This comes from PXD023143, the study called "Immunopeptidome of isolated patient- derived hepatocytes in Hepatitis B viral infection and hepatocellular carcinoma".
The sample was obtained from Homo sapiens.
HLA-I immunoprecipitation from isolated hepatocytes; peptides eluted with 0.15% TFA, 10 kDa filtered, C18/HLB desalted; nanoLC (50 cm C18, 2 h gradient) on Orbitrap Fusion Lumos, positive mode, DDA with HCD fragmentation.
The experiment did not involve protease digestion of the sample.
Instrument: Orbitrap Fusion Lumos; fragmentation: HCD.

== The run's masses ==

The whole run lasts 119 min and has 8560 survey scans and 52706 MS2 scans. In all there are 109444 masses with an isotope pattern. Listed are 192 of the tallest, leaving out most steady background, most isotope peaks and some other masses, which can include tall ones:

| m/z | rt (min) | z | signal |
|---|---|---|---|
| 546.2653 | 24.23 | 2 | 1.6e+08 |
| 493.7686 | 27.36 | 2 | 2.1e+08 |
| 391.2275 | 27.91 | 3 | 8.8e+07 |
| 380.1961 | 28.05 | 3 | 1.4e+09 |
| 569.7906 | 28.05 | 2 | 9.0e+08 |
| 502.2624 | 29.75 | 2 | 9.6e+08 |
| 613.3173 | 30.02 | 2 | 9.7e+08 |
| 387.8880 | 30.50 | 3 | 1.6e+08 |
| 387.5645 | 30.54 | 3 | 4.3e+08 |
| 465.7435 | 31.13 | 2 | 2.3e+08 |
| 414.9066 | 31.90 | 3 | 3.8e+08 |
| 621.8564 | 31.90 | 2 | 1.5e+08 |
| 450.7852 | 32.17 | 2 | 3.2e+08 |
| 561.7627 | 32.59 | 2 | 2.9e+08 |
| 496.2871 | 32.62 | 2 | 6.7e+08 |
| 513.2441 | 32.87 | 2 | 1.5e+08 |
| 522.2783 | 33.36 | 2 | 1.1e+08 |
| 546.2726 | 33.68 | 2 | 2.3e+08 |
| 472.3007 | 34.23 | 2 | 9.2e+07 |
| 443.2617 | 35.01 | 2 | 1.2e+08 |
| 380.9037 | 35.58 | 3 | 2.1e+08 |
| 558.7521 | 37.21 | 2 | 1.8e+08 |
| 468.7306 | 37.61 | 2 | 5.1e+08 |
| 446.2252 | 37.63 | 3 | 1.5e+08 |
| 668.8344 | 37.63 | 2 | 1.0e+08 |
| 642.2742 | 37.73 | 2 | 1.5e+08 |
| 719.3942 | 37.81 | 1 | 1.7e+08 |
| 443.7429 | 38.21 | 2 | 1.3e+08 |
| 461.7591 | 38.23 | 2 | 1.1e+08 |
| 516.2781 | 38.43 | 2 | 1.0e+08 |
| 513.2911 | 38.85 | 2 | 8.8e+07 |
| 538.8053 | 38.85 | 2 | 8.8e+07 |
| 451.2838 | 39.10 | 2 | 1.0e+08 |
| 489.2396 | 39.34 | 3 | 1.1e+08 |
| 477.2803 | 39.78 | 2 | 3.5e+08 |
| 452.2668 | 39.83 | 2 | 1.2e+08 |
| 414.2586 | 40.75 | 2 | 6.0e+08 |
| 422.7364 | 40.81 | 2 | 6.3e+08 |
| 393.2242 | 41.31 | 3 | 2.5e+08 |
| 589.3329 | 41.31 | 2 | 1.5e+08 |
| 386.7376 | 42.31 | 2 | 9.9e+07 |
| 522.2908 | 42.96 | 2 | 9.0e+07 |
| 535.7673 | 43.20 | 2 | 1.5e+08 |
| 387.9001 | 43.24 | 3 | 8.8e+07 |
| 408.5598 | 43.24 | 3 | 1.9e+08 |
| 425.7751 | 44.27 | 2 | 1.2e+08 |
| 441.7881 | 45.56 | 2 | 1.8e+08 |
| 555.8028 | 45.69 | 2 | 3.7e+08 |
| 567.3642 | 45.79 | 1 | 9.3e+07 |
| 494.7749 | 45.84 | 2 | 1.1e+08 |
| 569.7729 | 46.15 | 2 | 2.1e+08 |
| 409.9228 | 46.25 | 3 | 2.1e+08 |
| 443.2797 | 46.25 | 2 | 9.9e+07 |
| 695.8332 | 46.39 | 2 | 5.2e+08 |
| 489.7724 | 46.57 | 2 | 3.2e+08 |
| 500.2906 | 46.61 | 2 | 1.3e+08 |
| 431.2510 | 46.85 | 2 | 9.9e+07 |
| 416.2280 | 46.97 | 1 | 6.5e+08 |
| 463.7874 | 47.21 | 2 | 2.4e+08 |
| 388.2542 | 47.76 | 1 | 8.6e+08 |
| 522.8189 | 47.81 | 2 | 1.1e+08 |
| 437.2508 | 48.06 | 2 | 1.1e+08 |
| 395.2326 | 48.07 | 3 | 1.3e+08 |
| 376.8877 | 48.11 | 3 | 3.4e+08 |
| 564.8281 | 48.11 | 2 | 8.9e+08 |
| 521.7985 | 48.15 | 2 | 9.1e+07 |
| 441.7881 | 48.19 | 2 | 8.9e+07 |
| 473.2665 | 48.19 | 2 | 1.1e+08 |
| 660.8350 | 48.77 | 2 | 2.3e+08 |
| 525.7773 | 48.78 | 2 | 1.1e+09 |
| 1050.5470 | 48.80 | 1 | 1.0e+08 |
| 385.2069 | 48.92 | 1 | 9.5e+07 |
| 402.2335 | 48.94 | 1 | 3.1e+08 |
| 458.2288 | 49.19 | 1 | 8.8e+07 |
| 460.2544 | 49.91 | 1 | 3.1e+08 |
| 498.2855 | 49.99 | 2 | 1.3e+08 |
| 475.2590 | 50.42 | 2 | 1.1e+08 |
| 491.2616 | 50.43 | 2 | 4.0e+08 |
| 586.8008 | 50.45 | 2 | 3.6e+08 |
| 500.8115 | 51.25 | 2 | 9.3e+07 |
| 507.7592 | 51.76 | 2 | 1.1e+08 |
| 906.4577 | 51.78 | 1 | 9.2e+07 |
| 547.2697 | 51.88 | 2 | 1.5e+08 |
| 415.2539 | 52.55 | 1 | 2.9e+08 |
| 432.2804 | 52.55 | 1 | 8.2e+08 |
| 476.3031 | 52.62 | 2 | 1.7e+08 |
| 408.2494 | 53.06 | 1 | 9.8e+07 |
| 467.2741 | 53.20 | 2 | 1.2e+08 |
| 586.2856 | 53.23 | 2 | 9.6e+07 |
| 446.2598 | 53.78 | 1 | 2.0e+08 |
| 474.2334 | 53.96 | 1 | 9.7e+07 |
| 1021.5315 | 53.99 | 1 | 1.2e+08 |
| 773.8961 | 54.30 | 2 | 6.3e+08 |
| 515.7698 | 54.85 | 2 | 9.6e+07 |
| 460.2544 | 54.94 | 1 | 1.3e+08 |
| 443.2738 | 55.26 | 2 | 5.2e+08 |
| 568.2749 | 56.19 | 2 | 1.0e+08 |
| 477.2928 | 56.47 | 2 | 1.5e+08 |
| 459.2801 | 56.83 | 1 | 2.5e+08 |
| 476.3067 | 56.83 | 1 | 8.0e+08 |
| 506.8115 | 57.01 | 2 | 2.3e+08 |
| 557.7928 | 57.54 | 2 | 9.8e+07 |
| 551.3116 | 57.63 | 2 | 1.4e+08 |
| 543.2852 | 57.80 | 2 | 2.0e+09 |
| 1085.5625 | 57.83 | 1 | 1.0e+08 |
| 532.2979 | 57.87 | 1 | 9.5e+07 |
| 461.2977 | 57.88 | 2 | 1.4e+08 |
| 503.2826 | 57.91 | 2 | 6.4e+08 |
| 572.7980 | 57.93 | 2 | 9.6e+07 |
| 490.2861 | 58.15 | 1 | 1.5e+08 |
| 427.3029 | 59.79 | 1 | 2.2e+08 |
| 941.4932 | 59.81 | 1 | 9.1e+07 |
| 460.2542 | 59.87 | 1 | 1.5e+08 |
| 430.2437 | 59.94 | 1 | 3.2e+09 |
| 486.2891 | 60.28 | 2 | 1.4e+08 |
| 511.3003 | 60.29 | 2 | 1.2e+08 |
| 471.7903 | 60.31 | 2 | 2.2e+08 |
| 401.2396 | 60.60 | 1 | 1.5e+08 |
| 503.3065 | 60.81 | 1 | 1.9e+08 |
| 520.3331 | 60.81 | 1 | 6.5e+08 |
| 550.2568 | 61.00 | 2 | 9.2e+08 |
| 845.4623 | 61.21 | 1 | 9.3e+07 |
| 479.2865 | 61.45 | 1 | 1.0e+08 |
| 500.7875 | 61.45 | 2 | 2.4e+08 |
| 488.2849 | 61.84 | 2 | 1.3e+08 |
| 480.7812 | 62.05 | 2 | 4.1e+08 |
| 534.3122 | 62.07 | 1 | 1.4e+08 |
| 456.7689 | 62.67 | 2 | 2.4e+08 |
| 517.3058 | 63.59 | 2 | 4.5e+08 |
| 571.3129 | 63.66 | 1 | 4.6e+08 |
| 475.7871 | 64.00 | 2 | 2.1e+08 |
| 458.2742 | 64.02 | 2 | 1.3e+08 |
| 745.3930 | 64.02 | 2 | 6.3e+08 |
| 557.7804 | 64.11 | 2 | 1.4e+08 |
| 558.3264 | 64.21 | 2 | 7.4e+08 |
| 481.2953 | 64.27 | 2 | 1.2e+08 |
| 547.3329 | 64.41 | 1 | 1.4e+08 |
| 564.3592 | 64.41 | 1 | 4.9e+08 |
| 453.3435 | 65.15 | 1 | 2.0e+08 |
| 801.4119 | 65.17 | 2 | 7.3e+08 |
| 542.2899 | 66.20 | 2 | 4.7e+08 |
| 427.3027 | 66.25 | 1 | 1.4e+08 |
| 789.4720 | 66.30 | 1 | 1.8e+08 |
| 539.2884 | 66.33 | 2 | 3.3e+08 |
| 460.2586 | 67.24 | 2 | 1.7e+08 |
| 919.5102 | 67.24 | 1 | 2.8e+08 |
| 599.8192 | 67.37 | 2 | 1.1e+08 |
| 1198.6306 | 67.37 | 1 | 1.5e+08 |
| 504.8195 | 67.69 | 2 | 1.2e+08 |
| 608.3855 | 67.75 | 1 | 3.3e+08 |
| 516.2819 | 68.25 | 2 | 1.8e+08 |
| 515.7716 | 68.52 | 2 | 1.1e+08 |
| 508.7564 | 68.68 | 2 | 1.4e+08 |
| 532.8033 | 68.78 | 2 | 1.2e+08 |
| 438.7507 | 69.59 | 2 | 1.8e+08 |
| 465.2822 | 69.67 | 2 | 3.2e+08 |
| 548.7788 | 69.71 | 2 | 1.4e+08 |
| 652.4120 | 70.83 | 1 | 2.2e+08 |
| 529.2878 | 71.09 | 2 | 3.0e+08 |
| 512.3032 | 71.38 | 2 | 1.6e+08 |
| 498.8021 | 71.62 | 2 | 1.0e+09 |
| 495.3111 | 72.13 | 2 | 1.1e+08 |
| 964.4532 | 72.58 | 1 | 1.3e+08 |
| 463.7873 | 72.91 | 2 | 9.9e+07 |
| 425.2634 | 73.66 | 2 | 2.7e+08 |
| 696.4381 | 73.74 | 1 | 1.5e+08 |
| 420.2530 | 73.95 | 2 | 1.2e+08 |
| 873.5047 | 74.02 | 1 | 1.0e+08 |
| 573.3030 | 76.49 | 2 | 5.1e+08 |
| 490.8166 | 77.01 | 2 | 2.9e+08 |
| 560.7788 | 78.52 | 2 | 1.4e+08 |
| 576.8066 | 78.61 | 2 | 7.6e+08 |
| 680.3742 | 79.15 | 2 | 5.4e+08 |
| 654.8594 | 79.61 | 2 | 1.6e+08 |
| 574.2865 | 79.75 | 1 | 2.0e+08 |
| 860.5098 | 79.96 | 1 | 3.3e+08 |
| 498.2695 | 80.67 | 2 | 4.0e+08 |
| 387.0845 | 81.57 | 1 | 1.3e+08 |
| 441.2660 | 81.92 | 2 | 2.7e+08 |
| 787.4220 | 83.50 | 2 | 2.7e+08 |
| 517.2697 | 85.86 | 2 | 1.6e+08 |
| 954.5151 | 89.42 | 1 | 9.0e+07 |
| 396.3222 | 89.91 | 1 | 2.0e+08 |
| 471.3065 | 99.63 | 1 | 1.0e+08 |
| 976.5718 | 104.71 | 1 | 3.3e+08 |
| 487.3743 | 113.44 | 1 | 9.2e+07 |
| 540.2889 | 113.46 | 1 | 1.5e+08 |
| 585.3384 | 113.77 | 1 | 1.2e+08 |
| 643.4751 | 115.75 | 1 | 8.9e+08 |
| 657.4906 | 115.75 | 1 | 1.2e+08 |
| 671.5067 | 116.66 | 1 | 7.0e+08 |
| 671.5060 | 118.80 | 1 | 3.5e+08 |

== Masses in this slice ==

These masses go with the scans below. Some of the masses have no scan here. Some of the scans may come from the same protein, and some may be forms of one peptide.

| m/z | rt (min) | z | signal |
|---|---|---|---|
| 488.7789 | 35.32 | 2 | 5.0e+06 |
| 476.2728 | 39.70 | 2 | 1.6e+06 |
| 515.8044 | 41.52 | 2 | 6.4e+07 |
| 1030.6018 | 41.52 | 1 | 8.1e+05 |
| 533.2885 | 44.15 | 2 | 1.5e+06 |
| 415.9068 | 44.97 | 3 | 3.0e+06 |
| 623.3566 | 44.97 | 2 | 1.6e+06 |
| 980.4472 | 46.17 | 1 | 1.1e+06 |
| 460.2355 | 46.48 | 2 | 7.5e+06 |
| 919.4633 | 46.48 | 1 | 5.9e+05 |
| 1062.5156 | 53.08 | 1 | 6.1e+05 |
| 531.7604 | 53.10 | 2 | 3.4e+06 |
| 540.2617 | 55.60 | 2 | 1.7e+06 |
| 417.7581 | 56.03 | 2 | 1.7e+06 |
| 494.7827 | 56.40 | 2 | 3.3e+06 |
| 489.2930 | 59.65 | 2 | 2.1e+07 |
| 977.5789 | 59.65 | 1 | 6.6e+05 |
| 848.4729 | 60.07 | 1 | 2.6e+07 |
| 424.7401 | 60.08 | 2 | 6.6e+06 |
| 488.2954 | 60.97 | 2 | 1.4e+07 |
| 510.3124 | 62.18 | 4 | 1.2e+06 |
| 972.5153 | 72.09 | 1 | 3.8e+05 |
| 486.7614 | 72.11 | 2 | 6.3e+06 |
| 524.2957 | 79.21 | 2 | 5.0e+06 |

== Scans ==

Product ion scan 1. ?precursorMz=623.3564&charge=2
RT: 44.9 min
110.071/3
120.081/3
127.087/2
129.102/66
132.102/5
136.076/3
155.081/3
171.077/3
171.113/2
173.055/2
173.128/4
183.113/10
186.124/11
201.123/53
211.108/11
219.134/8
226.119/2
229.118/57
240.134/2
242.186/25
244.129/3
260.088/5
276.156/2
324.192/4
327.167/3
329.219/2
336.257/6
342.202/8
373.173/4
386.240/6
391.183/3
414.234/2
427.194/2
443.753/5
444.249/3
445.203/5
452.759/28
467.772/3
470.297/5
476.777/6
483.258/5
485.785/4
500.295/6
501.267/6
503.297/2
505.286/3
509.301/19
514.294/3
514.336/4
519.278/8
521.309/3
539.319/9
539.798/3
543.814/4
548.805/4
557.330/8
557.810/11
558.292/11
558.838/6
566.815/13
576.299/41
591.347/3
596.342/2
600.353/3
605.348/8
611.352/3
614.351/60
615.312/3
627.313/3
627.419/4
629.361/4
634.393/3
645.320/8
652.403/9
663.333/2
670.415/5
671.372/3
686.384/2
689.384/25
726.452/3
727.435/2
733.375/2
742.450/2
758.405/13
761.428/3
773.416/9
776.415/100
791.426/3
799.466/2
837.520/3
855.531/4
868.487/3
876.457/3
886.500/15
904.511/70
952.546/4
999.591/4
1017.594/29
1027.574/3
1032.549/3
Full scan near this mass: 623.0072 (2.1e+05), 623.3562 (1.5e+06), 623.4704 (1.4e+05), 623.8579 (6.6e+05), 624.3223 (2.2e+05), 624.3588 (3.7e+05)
Potential peptides:
- EVIKSLGKDGSL, probability 0.99
Fragment ions:
* 132.102 = y(1)
* 219.134 = y(2)
* 276.156 = y(3)
* 391.183 = y(4)
* 519.278 = y(5)
* 576.299 = y(6)
* 689.384 = y(7)
* 776.415 = y(8)
* 904.511 = y(9)
* 452.759 = y(9)++
* 1017.594 = y(10)
* 509.301 = y(10)++
* 558.838 = y(11)++
* 229.118 = b(2)
* 342.202 = b(3)
* 470.297 = b(4)
* 557.330 = b(5)
* 670.415 = b(6)
* 727.435 = b(7)
* 855.531 = b(8)
* 485.785 = b(9)++
* 1027.574 = b(10)
* 514.294 = b(10)++
* 557.810 = b(11)++
* 373.173 = y(4)-H2O
* 501.267 = y(5)-H2O
* 558.292 = y(6)-H2O
* 671.372 = y(7)-H2O
* 758.405 = y(8)-H2O
* 886.500 = y(9)-H2O
* 443.753 = y(9)-H2O++
* 444.249 = y(9)-NH3++
* 999.591 = y(10)-H2O
* 500.295 = y(10)-H2O++
* 211.108 = b(2)-H2O
* 324.192 = b(3)-H2O
* 539.319 = b(5)-H2O
* 652.403 = b(6)-H2O
* 837.520 = b(8)-H2O
* 952.546 = b(9)-H2O
* 476.777 = b(9)-H2O++
* 505.286 = b(10)-H2O++
* 548.805 = b(11)-H2O++
* 201.123 = a(2)
* 614.351 = p-H2O++
* 171.113 = internal LG
* 173.055 = internal DG
* 186.124 = internal GK
* 242.186 = internal IK
* 244.129 = internal KD
* 260.088 = internal DGS
* 329.219 = internal IKS
* 386.240 = internal KSLG
* 414.234 = internal LGKD

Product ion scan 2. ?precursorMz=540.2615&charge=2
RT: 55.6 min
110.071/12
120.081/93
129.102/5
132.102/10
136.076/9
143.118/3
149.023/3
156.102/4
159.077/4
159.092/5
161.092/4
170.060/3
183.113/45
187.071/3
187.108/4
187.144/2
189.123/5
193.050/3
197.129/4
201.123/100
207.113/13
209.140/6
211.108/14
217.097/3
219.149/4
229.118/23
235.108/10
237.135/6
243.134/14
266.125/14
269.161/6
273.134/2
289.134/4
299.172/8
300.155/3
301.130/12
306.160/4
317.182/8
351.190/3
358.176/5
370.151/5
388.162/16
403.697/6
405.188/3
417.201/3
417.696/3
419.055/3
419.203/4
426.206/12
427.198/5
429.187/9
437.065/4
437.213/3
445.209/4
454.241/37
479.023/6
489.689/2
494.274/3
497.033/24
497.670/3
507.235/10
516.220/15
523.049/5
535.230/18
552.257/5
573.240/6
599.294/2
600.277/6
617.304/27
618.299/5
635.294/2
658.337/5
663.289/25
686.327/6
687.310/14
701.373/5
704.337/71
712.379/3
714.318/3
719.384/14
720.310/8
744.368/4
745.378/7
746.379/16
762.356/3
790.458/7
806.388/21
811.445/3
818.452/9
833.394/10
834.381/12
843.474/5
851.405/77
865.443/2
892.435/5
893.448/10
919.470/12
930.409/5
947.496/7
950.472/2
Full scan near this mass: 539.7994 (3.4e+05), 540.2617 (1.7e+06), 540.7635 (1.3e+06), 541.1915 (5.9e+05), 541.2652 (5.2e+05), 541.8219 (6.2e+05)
Potential peptides:
- EVFSYHQGL, probability 0.99
Fragment ions:
* 132.102 = y(1)
* 189.123 = y(2)
* 317.182 = y(3)
* 454.241 = y(4)
* 617.304 = y(5)
* 704.337 = y(6)
* 851.405 = y(7)
* 426.206 = y(7)++
* 950.472 = y(8)
* 229.118 = b(2)
* 299.172 = y(3)-H2O
* 300.155 = y(3)-NH3
* 437.213 = y(4)-NH3
* 600.277 = y(5)-NH3
* 686.327 = y(6)-H2O
* 687.310 = y(6)-NH3
* 833.394 = y(7)-H2O
* 834.381 = y(7)-NH3
* 417.201 = y(7)-H2O++
* 417.696 = y(7)-NH3++
* 211.108 = b(2)-H2O
* 358.176 = b(3)-H2O
* 445.209 = b(4)-H2O
* 930.409 = b(8)-H2O
* 201.123 = a(2)
* 207.113 = internal FS-CO
* 217.097 = internal FS-H2O
* 235.108 = internal FS
* 266.125 = internal HQ
* 273.134 = internal YH-CO
* 301.130 = internal YH
* 370.151 = internal SYH-H2O
* 388.162 = internal SYH
* 429.187 = internal YHQ
* 516.220 = internal SYHQ
* 535.230 = internal FSYH
* 110.071 = imm. H
* 120.081 = imm. F
* 136.076 = imm. Y

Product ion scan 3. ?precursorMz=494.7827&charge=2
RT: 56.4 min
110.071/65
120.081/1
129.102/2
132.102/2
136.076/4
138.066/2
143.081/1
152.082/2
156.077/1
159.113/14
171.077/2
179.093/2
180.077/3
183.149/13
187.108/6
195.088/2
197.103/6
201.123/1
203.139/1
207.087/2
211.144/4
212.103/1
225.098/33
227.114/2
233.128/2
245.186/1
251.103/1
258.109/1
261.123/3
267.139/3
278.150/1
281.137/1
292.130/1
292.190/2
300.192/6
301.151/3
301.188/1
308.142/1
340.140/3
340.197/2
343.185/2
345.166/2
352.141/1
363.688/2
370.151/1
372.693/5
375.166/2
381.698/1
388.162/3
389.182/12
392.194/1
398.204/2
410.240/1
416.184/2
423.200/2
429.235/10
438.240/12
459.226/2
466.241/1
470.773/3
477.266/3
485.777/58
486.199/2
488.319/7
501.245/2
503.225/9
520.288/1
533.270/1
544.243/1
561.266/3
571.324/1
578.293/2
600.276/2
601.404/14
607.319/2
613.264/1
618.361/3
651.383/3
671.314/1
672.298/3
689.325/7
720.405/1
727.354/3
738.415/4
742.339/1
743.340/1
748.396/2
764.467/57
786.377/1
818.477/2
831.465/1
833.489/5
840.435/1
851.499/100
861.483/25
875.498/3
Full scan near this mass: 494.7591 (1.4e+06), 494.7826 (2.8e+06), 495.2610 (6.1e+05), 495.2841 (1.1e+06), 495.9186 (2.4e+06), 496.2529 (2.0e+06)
Potential peptides:
- HSYLSRLI, probability 0.99
Fragment ions:
* 132.102 = y(1)
* 245.186 = y(2)
* 488.319 = y(4)
* 601.404 = y(5)
* 764.467 = y(6)
* 851.499 = y(7)
* 225.098 = b(2)
* 388.162 = b(3)
* 501.245 = b(4)
* 372.693 = b(6)++
* 429.235 = b(7)++
* 833.489 = y(7)-H2O
* 207.087 = b(2)-H2O
* 370.151 = b(3)-H2O
* 727.354 = b(6)-NH3
* 363.688 = b(6)-H2O++
* 840.435 = b(7)-NH3
* 197.103 = a(2)
* 485.777 = p-H2O++
* 201.123 = internal LS
* 251.103 = internal SY
* 520.288 = internal YLSR
* 110.071 = imm. H
* 136.076 = imm. Y

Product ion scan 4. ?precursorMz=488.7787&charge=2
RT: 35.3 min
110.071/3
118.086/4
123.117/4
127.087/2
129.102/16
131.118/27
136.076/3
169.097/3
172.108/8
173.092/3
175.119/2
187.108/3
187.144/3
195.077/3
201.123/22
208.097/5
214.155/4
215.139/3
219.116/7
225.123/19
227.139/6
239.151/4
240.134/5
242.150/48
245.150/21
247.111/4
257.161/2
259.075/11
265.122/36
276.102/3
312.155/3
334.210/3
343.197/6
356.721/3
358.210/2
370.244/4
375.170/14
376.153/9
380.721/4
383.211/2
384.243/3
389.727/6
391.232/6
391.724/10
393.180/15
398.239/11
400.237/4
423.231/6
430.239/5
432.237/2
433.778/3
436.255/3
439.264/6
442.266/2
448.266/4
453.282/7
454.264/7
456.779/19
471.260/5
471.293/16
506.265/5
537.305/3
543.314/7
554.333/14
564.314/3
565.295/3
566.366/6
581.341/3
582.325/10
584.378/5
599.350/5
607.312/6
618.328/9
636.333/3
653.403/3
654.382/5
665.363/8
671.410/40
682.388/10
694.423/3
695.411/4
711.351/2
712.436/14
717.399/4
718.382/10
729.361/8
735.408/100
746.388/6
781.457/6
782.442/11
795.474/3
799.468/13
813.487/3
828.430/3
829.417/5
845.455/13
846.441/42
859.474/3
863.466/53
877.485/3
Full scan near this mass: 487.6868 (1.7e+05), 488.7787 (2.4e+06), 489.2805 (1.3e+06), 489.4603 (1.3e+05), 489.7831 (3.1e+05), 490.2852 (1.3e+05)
Potential peptides:
- IQKTIQM(ox)V, probability 0.99
Fragment ions:
* 118.086 = y(1)
* 265.122 = y(2)
* 393.180 = y(3)
* 506.265 = y(4)
* 607.312 = y(5)
* 735.408 = y(6)
* 863.466 = y(7)
* 432.237 = y(7)++
* 242.150 = b(2)
* 370.244 = b(3)
* 471.293 = b(4)
* 584.378 = b(5)
* 712.436 = b(6)
* 356.721 = b(6)++
* 859.474 = b(7)
* 430.239 = b(7)++
* 201.123 = y(2)-CH4SO
* 247.111 = y(2)-H2O
* 375.170 = y(3)-H2O
* 376.153 = y(3)-NH3
* 442.266 = y(4)-CH4SO
* 543.314 = y(5)-CH4SO
* 671.410 = y(6)-CH4SO
* 717.399 = y(6)-H2O
* 718.382 = y(6)-NH3
* 799.468 = y(7)-CH4SO
* 845.455 = y(7)-H2O
* 846.441 = y(7)-NH3
* 400.237 = y(7)-CH4SO++
* 423.231 = y(7)-H2O++
* 225.123 = b(2)-NH3
* 453.282 = b(4)-H2O
* 454.264 = b(4)-NH3
* 566.366 = b(5)-H2O
* 694.423 = b(6)-H2O
* 695.411 = b(6)-NH3
* 795.474 = b(7)-CH4SO
* 214.155 = a(2)
* 456.779 = p-CH4SO++
* 187.144 = internal TI-CO
* 215.139 = internal TI
* 257.161 = internal QK
* 276.102 = internal QM(ox)
* 343.197 = internal TIQ
* 358.210 = internal QKT

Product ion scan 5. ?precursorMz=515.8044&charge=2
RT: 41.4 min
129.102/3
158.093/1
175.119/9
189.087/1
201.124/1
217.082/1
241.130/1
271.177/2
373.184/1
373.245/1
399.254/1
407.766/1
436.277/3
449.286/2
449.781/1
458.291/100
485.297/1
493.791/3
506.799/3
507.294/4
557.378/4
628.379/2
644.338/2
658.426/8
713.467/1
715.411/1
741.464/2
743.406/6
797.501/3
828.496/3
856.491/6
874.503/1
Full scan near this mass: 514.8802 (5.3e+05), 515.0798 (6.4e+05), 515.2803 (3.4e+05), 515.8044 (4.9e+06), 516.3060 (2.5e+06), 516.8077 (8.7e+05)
Potential peptides:
- DTRTGLVLR, probability 0.99
Fragment ions:
* 175.119 = y(1)
* 557.378 = y(5)
* 658.426 = y(6)
* 407.766 = y(7)++
* 458.291 = y(8)++
* 217.082 = b(2)
* 373.184 = b(3)
* 644.338 = b(6)
* 743.406 = b(7)
* 856.491 = b(8)
* 158.093 = y(1)-NH3
* 271.177 = y(2)-NH3
* 797.501 = y(7)-NH3
* 399.254 = y(7)-NH3++
* 449.286 = y(8)-H2O++
* 449.781 = y(8)-NH3++
* 189.087 = a(2)
* 715.411 = a(7)
* 828.496 = a(8)
* 506.799 = p-H2O++
* 507.294 = p-NH3++

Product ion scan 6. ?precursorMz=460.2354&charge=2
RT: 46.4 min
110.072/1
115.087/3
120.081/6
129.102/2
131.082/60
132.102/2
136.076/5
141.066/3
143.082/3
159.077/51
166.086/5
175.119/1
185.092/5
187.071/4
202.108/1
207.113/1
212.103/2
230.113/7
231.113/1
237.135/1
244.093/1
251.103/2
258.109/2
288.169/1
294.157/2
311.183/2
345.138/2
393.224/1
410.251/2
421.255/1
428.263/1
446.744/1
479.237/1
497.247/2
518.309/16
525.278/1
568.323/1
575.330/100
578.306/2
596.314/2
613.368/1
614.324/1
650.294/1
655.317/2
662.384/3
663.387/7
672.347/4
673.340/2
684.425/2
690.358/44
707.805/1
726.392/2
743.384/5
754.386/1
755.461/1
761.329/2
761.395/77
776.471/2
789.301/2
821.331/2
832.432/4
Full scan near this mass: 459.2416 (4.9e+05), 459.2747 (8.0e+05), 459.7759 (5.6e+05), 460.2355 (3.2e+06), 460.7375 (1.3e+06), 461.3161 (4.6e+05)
Potential peptides:
- SAADGPRVF, probability 0.99
Fragment ions:
* 166.086 = y(1)
* 421.255 = y(3)
* 518.309 = y(4)
* 575.330 = y(5)
* 288.169 = y(5)++
* 690.358 = y(6)
* 761.395 = y(7)
* 832.432 = y(8)
* 159.077 = b(2)
* 230.113 = b(3)
* 345.138 = b(4)
* 655.317 = b(7)
* 754.386 = b(8)
* 672.347 = y(6)-H2O
* 743.384 = y(7)-H2O
* 141.066 = b(2)-H2O
* 212.103 = b(3)-H2O
* 131.082 = a(2)
* 726.392 = a(8)
* 115.087 = internal AA-CO
* 143.082 = internal AA
* 187.071 = internal AD
* 244.093 = internal ADG
* 258.109 = internal AAD
* 311.183 = internal GPR
* 410.251 = internal GPRV
* 120.081 = imm. F

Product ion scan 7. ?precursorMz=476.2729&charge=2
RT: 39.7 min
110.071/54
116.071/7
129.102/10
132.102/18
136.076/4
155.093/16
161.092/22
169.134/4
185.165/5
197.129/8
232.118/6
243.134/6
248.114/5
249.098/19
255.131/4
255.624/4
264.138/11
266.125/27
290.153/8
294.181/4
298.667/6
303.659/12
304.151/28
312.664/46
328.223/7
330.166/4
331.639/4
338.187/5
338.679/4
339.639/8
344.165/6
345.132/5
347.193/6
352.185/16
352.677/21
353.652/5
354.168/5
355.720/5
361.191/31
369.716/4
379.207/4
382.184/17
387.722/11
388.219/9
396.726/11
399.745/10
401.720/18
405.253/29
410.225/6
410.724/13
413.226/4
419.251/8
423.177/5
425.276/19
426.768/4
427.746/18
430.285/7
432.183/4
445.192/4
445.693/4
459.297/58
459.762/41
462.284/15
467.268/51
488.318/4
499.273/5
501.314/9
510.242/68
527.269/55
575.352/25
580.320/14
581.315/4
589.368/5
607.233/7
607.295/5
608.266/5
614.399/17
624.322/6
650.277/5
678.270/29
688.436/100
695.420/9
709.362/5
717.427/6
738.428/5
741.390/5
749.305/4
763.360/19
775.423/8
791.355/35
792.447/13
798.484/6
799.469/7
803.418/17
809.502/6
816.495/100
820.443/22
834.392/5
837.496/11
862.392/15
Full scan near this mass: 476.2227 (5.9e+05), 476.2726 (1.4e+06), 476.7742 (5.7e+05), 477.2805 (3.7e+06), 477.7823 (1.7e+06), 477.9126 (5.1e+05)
Potential peptides:
- QQRNPPVI, probability 0.99
Fragment ions:
* 132.102 = y(1)
* 328.223 = y(3)
* 425.276 = y(4)
* 695.420 = y(6)
* 413.226 = b(3)
* 527.269 = b(4)
* 264.138 = b(4)++
* 624.322 = b(5)
* 312.664 = b(5)++
* 361.191 = b(6)++
* 820.443 = b(7)
* 410.724 = b(7)++
* 510.242 = b(4)-NH3
* 255.131 = b(4)-H2O++
* 255.624 = b(4)-NH3++
* 607.295 = b(5)-NH3
* 303.659 = b(5)-H2O++
* 304.151 = b(5)-NH3++
* 352.185 = b(6)-H2O++
* 352.677 = b(6)-NH3++
* 803.418 = b(7)-NH3
* 401.720 = b(7)-H2O++
* 499.273 = a(4)
* 792.447 = a(7)
* 467.268 = p-H2O++
* 294.181 = internal PPV

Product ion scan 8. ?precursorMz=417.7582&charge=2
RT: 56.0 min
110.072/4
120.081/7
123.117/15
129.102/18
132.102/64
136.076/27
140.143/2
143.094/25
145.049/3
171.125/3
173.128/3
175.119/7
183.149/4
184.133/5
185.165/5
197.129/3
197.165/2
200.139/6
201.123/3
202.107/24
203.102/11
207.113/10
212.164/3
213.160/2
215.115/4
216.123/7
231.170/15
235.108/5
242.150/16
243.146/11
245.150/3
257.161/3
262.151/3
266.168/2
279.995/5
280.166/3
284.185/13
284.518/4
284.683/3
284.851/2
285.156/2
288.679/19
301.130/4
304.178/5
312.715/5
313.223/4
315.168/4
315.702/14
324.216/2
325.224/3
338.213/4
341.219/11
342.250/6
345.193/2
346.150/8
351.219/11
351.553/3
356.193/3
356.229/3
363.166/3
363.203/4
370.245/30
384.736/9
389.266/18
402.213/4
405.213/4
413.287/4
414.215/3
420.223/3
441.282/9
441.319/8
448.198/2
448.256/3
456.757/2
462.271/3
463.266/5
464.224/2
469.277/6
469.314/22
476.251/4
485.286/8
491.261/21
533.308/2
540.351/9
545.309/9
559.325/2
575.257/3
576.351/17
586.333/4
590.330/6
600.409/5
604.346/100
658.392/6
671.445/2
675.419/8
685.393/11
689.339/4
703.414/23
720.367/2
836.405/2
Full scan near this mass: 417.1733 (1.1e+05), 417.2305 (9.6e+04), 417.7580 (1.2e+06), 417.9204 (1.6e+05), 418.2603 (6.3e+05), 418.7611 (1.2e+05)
Potential peptides:
- YAKGALVL, probability 0.99
Fragment ions:
* 132.102 = y(1)
* 231.170 = y(2)
* 600.409 = y(6)
* 671.445 = y(7)
* 235.108 = b(2)
* 363.203 = b(3)
* 420.223 = b(4)
* 491.261 = b(5)
* 604.346 = b(6)
* 703.414 = b(7)
* 213.160 = y(2)-H2O
* 345.193 = b(3)-H2O
* 402.213 = b(4)-H2O
* 586.333 = b(6)-H2O
* 207.113 = a(2)
* 463.266 = a(5)
* 576.351 = a(6)
* 675.419 = a(7)
* 242.150 = internal GAL
* 257.161 = internal AKG
* 341.219 = internal GALV
* 370.245 = internal KGAL
* 136.076 = imm. Y

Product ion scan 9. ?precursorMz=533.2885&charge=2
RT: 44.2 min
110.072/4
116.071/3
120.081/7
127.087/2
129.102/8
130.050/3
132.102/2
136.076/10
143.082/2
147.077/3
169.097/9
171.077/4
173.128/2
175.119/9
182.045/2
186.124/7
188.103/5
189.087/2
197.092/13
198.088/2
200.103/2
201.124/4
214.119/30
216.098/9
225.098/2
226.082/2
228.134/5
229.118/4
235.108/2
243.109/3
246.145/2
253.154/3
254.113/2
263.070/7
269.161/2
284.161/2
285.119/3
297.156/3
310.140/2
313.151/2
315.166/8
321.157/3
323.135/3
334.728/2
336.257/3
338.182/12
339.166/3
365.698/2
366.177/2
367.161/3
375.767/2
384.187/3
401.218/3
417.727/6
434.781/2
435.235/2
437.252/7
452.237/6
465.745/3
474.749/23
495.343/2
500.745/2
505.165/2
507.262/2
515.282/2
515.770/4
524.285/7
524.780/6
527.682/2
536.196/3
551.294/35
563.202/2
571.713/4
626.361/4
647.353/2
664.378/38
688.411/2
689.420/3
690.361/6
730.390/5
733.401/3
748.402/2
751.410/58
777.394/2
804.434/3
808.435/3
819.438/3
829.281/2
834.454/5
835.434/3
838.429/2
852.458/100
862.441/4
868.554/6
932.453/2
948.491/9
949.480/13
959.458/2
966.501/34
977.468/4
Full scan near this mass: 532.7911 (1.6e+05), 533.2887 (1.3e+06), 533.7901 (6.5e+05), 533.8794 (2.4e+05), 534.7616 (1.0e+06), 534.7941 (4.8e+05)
Potential peptides:
- VNTSLNVYR, probability 0.99
Fragment ions:
* 175.119 = y(1)
* 338.182 = y(2)
* 437.252 = y(3)
* 551.294 = y(4)
* 664.378 = y(5)
* 751.410 = y(6)
* 852.458 = y(7)
* 966.501 = y(8)
* 214.119 = b(2)
* 315.166 = b(3)
* 515.282 = b(5)
* 321.157 = y(2)-NH3
* 647.353 = y(5)-NH3
* 733.401 = y(6)-H2O
* 834.454 = y(7)-H2O
* 835.434 = y(7)-NH3
* 417.727 = y(7)-H2O++
* 948.491 = y(8)-H2O
* 949.480 = y(8)-NH3
* 474.749 = y(8)-H2O++
* 197.092 = b(2)-NH3
* 297.156 = b(3)-H2O
* 384.187 = b(4)-H2O
* 186.124 = a(2)
* 524.285 = p-H2O++
* 524.780 = p-NH3++
* 171.077 = internal TS-H2O
* 173.128 = internal SL-CO
* 188.103 = internal NT-CO
* 189.087 = internal TS
* 198.088 = internal NT-H2O
* 201.124 = internal SL
* 216.098 = internal NT
* 228.134 = internal LN
* 136.076 = imm. Y

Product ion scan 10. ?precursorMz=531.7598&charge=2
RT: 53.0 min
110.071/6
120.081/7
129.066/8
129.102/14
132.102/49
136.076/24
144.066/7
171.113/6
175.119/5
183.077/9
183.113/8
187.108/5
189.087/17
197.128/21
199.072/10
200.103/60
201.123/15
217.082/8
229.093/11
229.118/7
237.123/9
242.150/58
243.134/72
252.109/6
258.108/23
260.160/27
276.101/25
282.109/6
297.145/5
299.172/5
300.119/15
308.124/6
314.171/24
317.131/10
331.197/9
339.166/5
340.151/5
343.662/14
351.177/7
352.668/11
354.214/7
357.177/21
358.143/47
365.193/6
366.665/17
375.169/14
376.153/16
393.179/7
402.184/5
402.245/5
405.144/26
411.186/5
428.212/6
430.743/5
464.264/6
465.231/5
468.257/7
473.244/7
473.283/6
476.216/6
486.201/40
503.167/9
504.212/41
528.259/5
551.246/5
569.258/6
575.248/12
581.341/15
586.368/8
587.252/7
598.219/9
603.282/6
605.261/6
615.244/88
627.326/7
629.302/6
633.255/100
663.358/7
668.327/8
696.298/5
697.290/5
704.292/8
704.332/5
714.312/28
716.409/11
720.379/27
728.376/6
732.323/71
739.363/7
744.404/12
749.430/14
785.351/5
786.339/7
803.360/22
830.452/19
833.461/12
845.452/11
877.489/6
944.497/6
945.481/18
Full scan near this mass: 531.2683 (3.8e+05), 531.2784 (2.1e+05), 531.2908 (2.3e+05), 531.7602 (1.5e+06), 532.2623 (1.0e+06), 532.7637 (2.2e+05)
Potential peptides:
- EVM(ox)QEVAQL, probability 0.99
Fragment ions:
* 132.102 = y(1)
* 260.160 = y(2)
* 331.197 = y(3)
* 229.118 = b(2)
* 376.153 = b(3)
* 504.212 = b(4)
* 633.255 = b(5)
* 732.323 = b(6)
* 803.360 = b(7)
* 242.150 = y(2)-H2O
* 243.134 = y(2)-NH3
* 314.171 = y(3)-NH3
* 358.143 = b(3)-H2O
* 486.201 = b(4)-H2O
* 569.258 = b(5)-CH4SO
* 615.244 = b(5)-H2O
* 668.327 = b(6)-CH4SO
* 714.312 = b(6)-H2O
* 739.363 = b(7)-CH4SO
* 785.351 = b(7)-H2O
* 786.339 = b(7)-NH3
* 201.123 = a(2)
* 476.216 = a(4)
* 605.261 = a(5)
* 704.332 = a(6)
* 171.113 = internal VA
* 200.103 = internal AQ
* 258.108 = internal QE
* 276.101 = internal M(ox)Q
* 299.172 = internal VAQ
* 339.166 = internal QEV-H2O
* 357.177 = internal QEV
* 375.169 = internal VM(ox)Q
* 405.144 = internal M(ox)QE
* 428.212 = internal QEVA
Apparently also in the isolation window: DTTYINHVV (2+), giving b(2) 217.082, y(3) 354.214, y(4) 468.257, y(5) 581.341, y(6) 744.404, y(7) 845.452

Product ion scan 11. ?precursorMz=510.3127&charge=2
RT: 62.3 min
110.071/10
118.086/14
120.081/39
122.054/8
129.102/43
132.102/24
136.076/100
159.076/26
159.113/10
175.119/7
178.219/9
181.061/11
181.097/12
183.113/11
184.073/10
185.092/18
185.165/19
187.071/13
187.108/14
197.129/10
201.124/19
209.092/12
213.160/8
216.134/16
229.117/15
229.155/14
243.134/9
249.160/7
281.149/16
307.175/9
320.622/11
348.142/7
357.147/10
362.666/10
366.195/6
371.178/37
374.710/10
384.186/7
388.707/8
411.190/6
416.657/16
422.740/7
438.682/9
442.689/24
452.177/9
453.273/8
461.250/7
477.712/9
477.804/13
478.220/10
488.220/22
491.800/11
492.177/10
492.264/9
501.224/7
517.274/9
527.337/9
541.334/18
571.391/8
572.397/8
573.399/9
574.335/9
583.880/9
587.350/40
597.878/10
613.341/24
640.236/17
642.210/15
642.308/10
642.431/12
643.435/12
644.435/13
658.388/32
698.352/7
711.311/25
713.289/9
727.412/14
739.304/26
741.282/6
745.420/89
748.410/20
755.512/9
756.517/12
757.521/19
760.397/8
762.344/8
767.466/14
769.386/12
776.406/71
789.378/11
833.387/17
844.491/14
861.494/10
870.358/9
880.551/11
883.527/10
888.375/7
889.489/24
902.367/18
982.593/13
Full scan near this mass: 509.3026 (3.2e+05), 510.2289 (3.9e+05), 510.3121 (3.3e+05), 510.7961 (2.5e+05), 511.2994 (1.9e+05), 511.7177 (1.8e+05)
Potential peptides: unknown

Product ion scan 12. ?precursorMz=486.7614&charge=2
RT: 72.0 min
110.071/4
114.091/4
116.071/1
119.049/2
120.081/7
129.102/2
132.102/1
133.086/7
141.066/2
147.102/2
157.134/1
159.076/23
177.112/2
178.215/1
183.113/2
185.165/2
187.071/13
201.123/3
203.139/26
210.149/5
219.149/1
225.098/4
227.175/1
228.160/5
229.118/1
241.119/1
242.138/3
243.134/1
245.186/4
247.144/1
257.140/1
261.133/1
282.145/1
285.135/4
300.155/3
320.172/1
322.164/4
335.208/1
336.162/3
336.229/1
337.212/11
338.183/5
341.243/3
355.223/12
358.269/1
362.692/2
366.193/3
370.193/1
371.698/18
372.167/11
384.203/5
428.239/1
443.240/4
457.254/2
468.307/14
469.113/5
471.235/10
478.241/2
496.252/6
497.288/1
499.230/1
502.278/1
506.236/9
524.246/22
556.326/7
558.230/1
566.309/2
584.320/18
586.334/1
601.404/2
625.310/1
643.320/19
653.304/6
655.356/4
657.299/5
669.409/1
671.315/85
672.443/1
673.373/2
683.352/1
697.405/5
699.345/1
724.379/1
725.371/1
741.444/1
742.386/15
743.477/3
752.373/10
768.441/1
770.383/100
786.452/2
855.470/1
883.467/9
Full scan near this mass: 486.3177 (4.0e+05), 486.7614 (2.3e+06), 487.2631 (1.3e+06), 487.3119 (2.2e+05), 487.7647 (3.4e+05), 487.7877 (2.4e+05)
Potential peptides:
- DALSHFVIA, probability 0.99
Fragment ions:
* 203.139 = y(2)
* 586.334 = y(5)
* 673.373 = y(6)
* 786.452 = y(7)
* 187.071 = b(2)
* 300.155 = b(3)
* 524.246 = b(5)
* 671.315 = b(6)
* 336.162 = b(6)++
* 770.383 = b(7)
* 883.467 = b(8)
* 655.356 = y(6)-H2O
* 768.441 = y(7)-H2O
* 282.145 = b(3)-H2O
* 506.236 = b(5)-H2O
* 653.304 = b(6)-H2O
* 752.373 = b(7)-H2O
* 159.076 = a(2)
* 496.252 = a(5)
* 643.320 = a(6)
* 742.386 = a(7)
* 855.470 = a(8)
* 183.113 = internal LS-H2O
* 201.123 = internal LS
* 219.149 = internal FV-CO
* 225.098 = internal SH
* 247.144 = internal FV
* 257.140 = internal HF-CO
* 285.135 = internal HF
* 320.172 = internal LSH-H2O
* 338.183 = internal LSH
* 372.167 = internal SHF
* 384.203 = internal HFV
* 471.235 = internal SHFV
* 497.288 = internal HFVI
* 110.071 = imm. H
* 120.081 = imm. F

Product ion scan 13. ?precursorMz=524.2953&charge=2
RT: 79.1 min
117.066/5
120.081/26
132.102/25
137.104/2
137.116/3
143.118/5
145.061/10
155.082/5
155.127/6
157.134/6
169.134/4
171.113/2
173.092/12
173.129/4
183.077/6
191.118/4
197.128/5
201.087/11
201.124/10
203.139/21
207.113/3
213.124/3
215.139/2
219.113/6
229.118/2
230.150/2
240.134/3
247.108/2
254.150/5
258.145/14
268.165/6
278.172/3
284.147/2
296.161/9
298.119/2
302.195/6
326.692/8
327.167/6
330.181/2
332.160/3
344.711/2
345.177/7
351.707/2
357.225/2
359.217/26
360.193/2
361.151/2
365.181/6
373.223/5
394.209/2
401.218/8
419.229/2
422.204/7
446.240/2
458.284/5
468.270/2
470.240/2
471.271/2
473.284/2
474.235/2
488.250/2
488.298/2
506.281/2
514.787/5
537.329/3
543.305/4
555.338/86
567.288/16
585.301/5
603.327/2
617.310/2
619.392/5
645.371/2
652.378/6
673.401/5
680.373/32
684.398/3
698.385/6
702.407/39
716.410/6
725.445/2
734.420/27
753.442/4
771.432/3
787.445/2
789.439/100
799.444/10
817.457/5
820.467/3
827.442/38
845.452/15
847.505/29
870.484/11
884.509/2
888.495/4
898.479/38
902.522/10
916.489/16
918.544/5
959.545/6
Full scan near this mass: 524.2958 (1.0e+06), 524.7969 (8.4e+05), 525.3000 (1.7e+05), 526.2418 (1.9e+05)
Potential peptides:
- EAIDRIFAI, probability 0.99
Fragment ions:
* 132.102 = y(1)
* 203.139 = y(2)
* 619.392 = y(5)
* 734.420 = y(6)
* 847.505 = y(7)
* 918.544 = y(8)
* 201.087 = b(2)
* 585.301 = b(5)
* 698.385 = b(6)
* 845.452 = b(7)
* 916.489 = b(8)
* 716.410 = y(6)-H2O
* 183.077 = b(2)-H2O
* 296.161 = b(3)-H2O
* 567.288 = b(5)-H2O
* 284.147 = b(5)-H2O++
* 680.373 = b(6)-H2O
* 827.442 = b(7)-H2O
* 898.479 = b(8)-H2O
* 173.092 = a(2)
* 817.457 = a(7)
* 888.495 = a(8)
* 488.298 = internal RIFA
* 120.081 = imm. F

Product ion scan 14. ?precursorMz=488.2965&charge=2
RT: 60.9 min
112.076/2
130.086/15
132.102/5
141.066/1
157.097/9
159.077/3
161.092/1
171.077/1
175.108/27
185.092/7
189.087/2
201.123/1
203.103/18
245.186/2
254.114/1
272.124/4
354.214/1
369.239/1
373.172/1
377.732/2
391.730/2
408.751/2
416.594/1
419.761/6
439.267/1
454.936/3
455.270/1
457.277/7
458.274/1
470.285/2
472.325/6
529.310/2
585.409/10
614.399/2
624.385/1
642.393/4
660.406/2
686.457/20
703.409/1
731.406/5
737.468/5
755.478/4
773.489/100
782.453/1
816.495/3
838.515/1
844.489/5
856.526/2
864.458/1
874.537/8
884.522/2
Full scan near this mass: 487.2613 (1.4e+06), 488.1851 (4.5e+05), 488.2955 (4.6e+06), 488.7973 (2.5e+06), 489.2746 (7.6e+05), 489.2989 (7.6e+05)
Potential peptides:
- TTSTIRALI, probability 0.99
Fragment ions:
* 132.102 = y(1)
* 245.186 = y(2)
* 472.325 = y(4)
* 585.409 = y(5)
* 686.457 = y(6)
* 773.489 = y(7)
* 874.537 = y(8)
* 203.103 = b(2)
* 731.406 = b(7)
* 844.489 = b(8)
* 755.478 = y(7)-H2O
* 856.526 = y(8)-H2O
* 185.092 = b(2)-H2O
* 272.124 = b(3)-H2O
* 373.172 = b(4)-H2O
* 175.108 = a(2)
* 703.409 = a(7)
* 816.495 = a(8)
* 161.092 = internal TS-CO
* 171.077 = internal TS-H2O
* 189.087 = internal TS
* 458.274 = internal STIR

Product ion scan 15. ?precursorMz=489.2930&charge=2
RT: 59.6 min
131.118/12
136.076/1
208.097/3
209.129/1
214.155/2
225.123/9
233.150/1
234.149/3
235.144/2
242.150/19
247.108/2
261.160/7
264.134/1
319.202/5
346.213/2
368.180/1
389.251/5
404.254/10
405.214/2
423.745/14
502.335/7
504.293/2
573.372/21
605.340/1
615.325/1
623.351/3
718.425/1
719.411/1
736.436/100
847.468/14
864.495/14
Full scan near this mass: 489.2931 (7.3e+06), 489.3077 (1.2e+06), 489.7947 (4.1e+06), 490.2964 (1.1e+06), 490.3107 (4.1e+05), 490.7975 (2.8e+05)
Potential peptides:
- IQYALRTL, probability 0.99
Fragment ions:
* 233.150 = y(2)
* 389.251 = y(3)
* 502.335 = y(4)
* 573.372 = y(5)
* 736.436 = y(6)
* 864.495 = y(7)
* 242.150 = b(2)
* 405.214 = b(3)
* 423.745 = b(7)++
* 718.425 = y(6)-H2O
* 719.411 = y(6)-NH3
* 847.468 = y(7)-NH3
* 225.123 = b(2)-NH3
* 214.155 = a(2)
* 504.293 = internal YALR
* 136.076 = imm. Y

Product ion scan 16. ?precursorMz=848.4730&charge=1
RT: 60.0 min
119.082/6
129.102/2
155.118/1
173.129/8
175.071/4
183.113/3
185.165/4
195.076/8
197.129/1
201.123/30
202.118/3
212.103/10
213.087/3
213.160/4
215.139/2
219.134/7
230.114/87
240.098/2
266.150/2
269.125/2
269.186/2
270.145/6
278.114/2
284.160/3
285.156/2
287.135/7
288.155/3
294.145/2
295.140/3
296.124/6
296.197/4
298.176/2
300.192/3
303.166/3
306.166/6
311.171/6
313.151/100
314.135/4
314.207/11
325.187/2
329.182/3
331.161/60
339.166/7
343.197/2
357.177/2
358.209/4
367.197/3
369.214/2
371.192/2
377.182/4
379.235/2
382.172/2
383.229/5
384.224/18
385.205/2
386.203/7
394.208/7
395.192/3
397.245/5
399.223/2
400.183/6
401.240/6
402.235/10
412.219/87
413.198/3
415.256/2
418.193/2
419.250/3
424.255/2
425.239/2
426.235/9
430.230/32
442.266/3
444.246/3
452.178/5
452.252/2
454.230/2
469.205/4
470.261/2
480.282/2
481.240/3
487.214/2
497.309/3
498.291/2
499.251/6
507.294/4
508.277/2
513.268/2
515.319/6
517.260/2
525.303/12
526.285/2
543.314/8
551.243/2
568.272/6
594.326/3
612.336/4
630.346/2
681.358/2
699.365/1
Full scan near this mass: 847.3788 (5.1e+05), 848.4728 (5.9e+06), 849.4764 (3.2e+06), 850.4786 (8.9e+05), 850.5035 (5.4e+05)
Potential peptides:
- TQTVISSI, probability 0.99
Fragment ions:
* 219.134 = y(2)
* 306.166 = y(3)
* 419.250 = y(4)
* 230.114 = b(2)
* 331.161 = b(3)
* 430.230 = b(4)
* 543.314 = b(5)
* 630.346 = b(6)
* 201.123 = y(2)-H2O
* 288.155 = y(3)-H2O
* 401.240 = y(4)-H2O
* 412.219 = b(4)-H2O
* 525.303 = b(5)-H2O
* 526.285 = b(5)-NH3
* 612.336 = b(6)-H2O
* 699.365 = b(7)-H2O
* 202.118 = a(2)
* 303.166 = a(3)
* 402.235 = a(4)
* 515.319 = a(5)
* 175.071 = internal SS
* 185.165 = internal VI-CO
* 213.160 = internal VI
* 296.197 = internal TVI-H2O
* 300.192 = internal VIS
* 311.171 = internal QTV-H2O
* 314.207 = internal TVI
* 329.182 = internal QTV
* 442.266 = internal QTVI

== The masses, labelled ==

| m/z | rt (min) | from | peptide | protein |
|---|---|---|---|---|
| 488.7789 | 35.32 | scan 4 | IQKTIQM(ox)V | PTPN6 |
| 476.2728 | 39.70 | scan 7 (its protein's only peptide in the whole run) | QQRNPPVI | TUT7 (rests on one peptide) |
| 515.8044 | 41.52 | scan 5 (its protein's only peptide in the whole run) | DTRTGLVLR | WDR81 (rests on one peptide) |
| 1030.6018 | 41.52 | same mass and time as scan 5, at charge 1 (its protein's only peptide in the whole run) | DTRTGLVLR | WDR81 (rests on one peptide) |
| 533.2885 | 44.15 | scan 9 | VNTSLNVYR | TIMMDC1 |
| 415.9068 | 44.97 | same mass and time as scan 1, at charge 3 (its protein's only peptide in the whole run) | EVIKSLGKDGSL | GTF3C1 (rests on one peptide) |
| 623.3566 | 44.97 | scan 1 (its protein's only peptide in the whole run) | EVIKSLGKDGSL | GTF3C1 (rests on one peptide) |
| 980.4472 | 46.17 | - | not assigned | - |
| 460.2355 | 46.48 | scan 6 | SAADGPRVF | FARSA |
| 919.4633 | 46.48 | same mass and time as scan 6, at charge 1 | SAADGPRVF | FARSA |
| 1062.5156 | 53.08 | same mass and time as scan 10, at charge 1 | EVM(ox)QEVAQL | SARS1 |
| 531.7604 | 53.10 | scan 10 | EVM(ox)QEVAQL | SARS1 |
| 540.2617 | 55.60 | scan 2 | EVFSYHQGL | FARSA |
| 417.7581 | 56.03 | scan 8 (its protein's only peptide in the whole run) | YAKGALVL | GYG1 (rests on one peptide) |
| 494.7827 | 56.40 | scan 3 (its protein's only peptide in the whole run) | HSYLSRLI | STUB1 (rests on one peptide) |
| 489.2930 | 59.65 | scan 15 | IQYALRTL | SARS1 |
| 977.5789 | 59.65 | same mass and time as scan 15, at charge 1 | IQYALRTL | SARS1 |
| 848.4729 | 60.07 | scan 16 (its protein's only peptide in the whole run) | TQTVISSI | ZNF106 (rests on one peptide) |
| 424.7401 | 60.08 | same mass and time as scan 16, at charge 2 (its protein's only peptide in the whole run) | TQTVISSI | ZNF106 (rests on one peptide) |
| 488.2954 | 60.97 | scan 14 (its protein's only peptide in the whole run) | TTSTIRALI | FAM8A1 (rests on one peptide) |
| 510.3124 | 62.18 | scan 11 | not assigned | - |
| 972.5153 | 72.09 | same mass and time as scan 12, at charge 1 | DALSHFVIA | TIMMDC1 |
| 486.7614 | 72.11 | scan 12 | DALSHFVIA | TIMMDC1 |
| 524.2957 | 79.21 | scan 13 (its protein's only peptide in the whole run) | EAIDRIFAI | DSE (rests on one peptide) |

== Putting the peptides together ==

- Scans 2 and 6: 2 peptides of Phenylalanine--tRNA ligase alpha subunit (FARSA, Q9Y285). These scans cover residues 118-126 and 418-426 of its 508 residues.
- Scans 9 and 12: 2 peptides of Complex I assembly factor TIMMDC1, mitochondrial (TIMMDC1, Q9NPL8). These scans cover residues 152-160 and 163-171 of its 285 residues.
- Scans 10 and 15: 2 peptides of Serine--tRNA ligase, cytoplasmic (SARS1, P49591). These scans cover residues 208-215 and 232-240 of its 514 residues.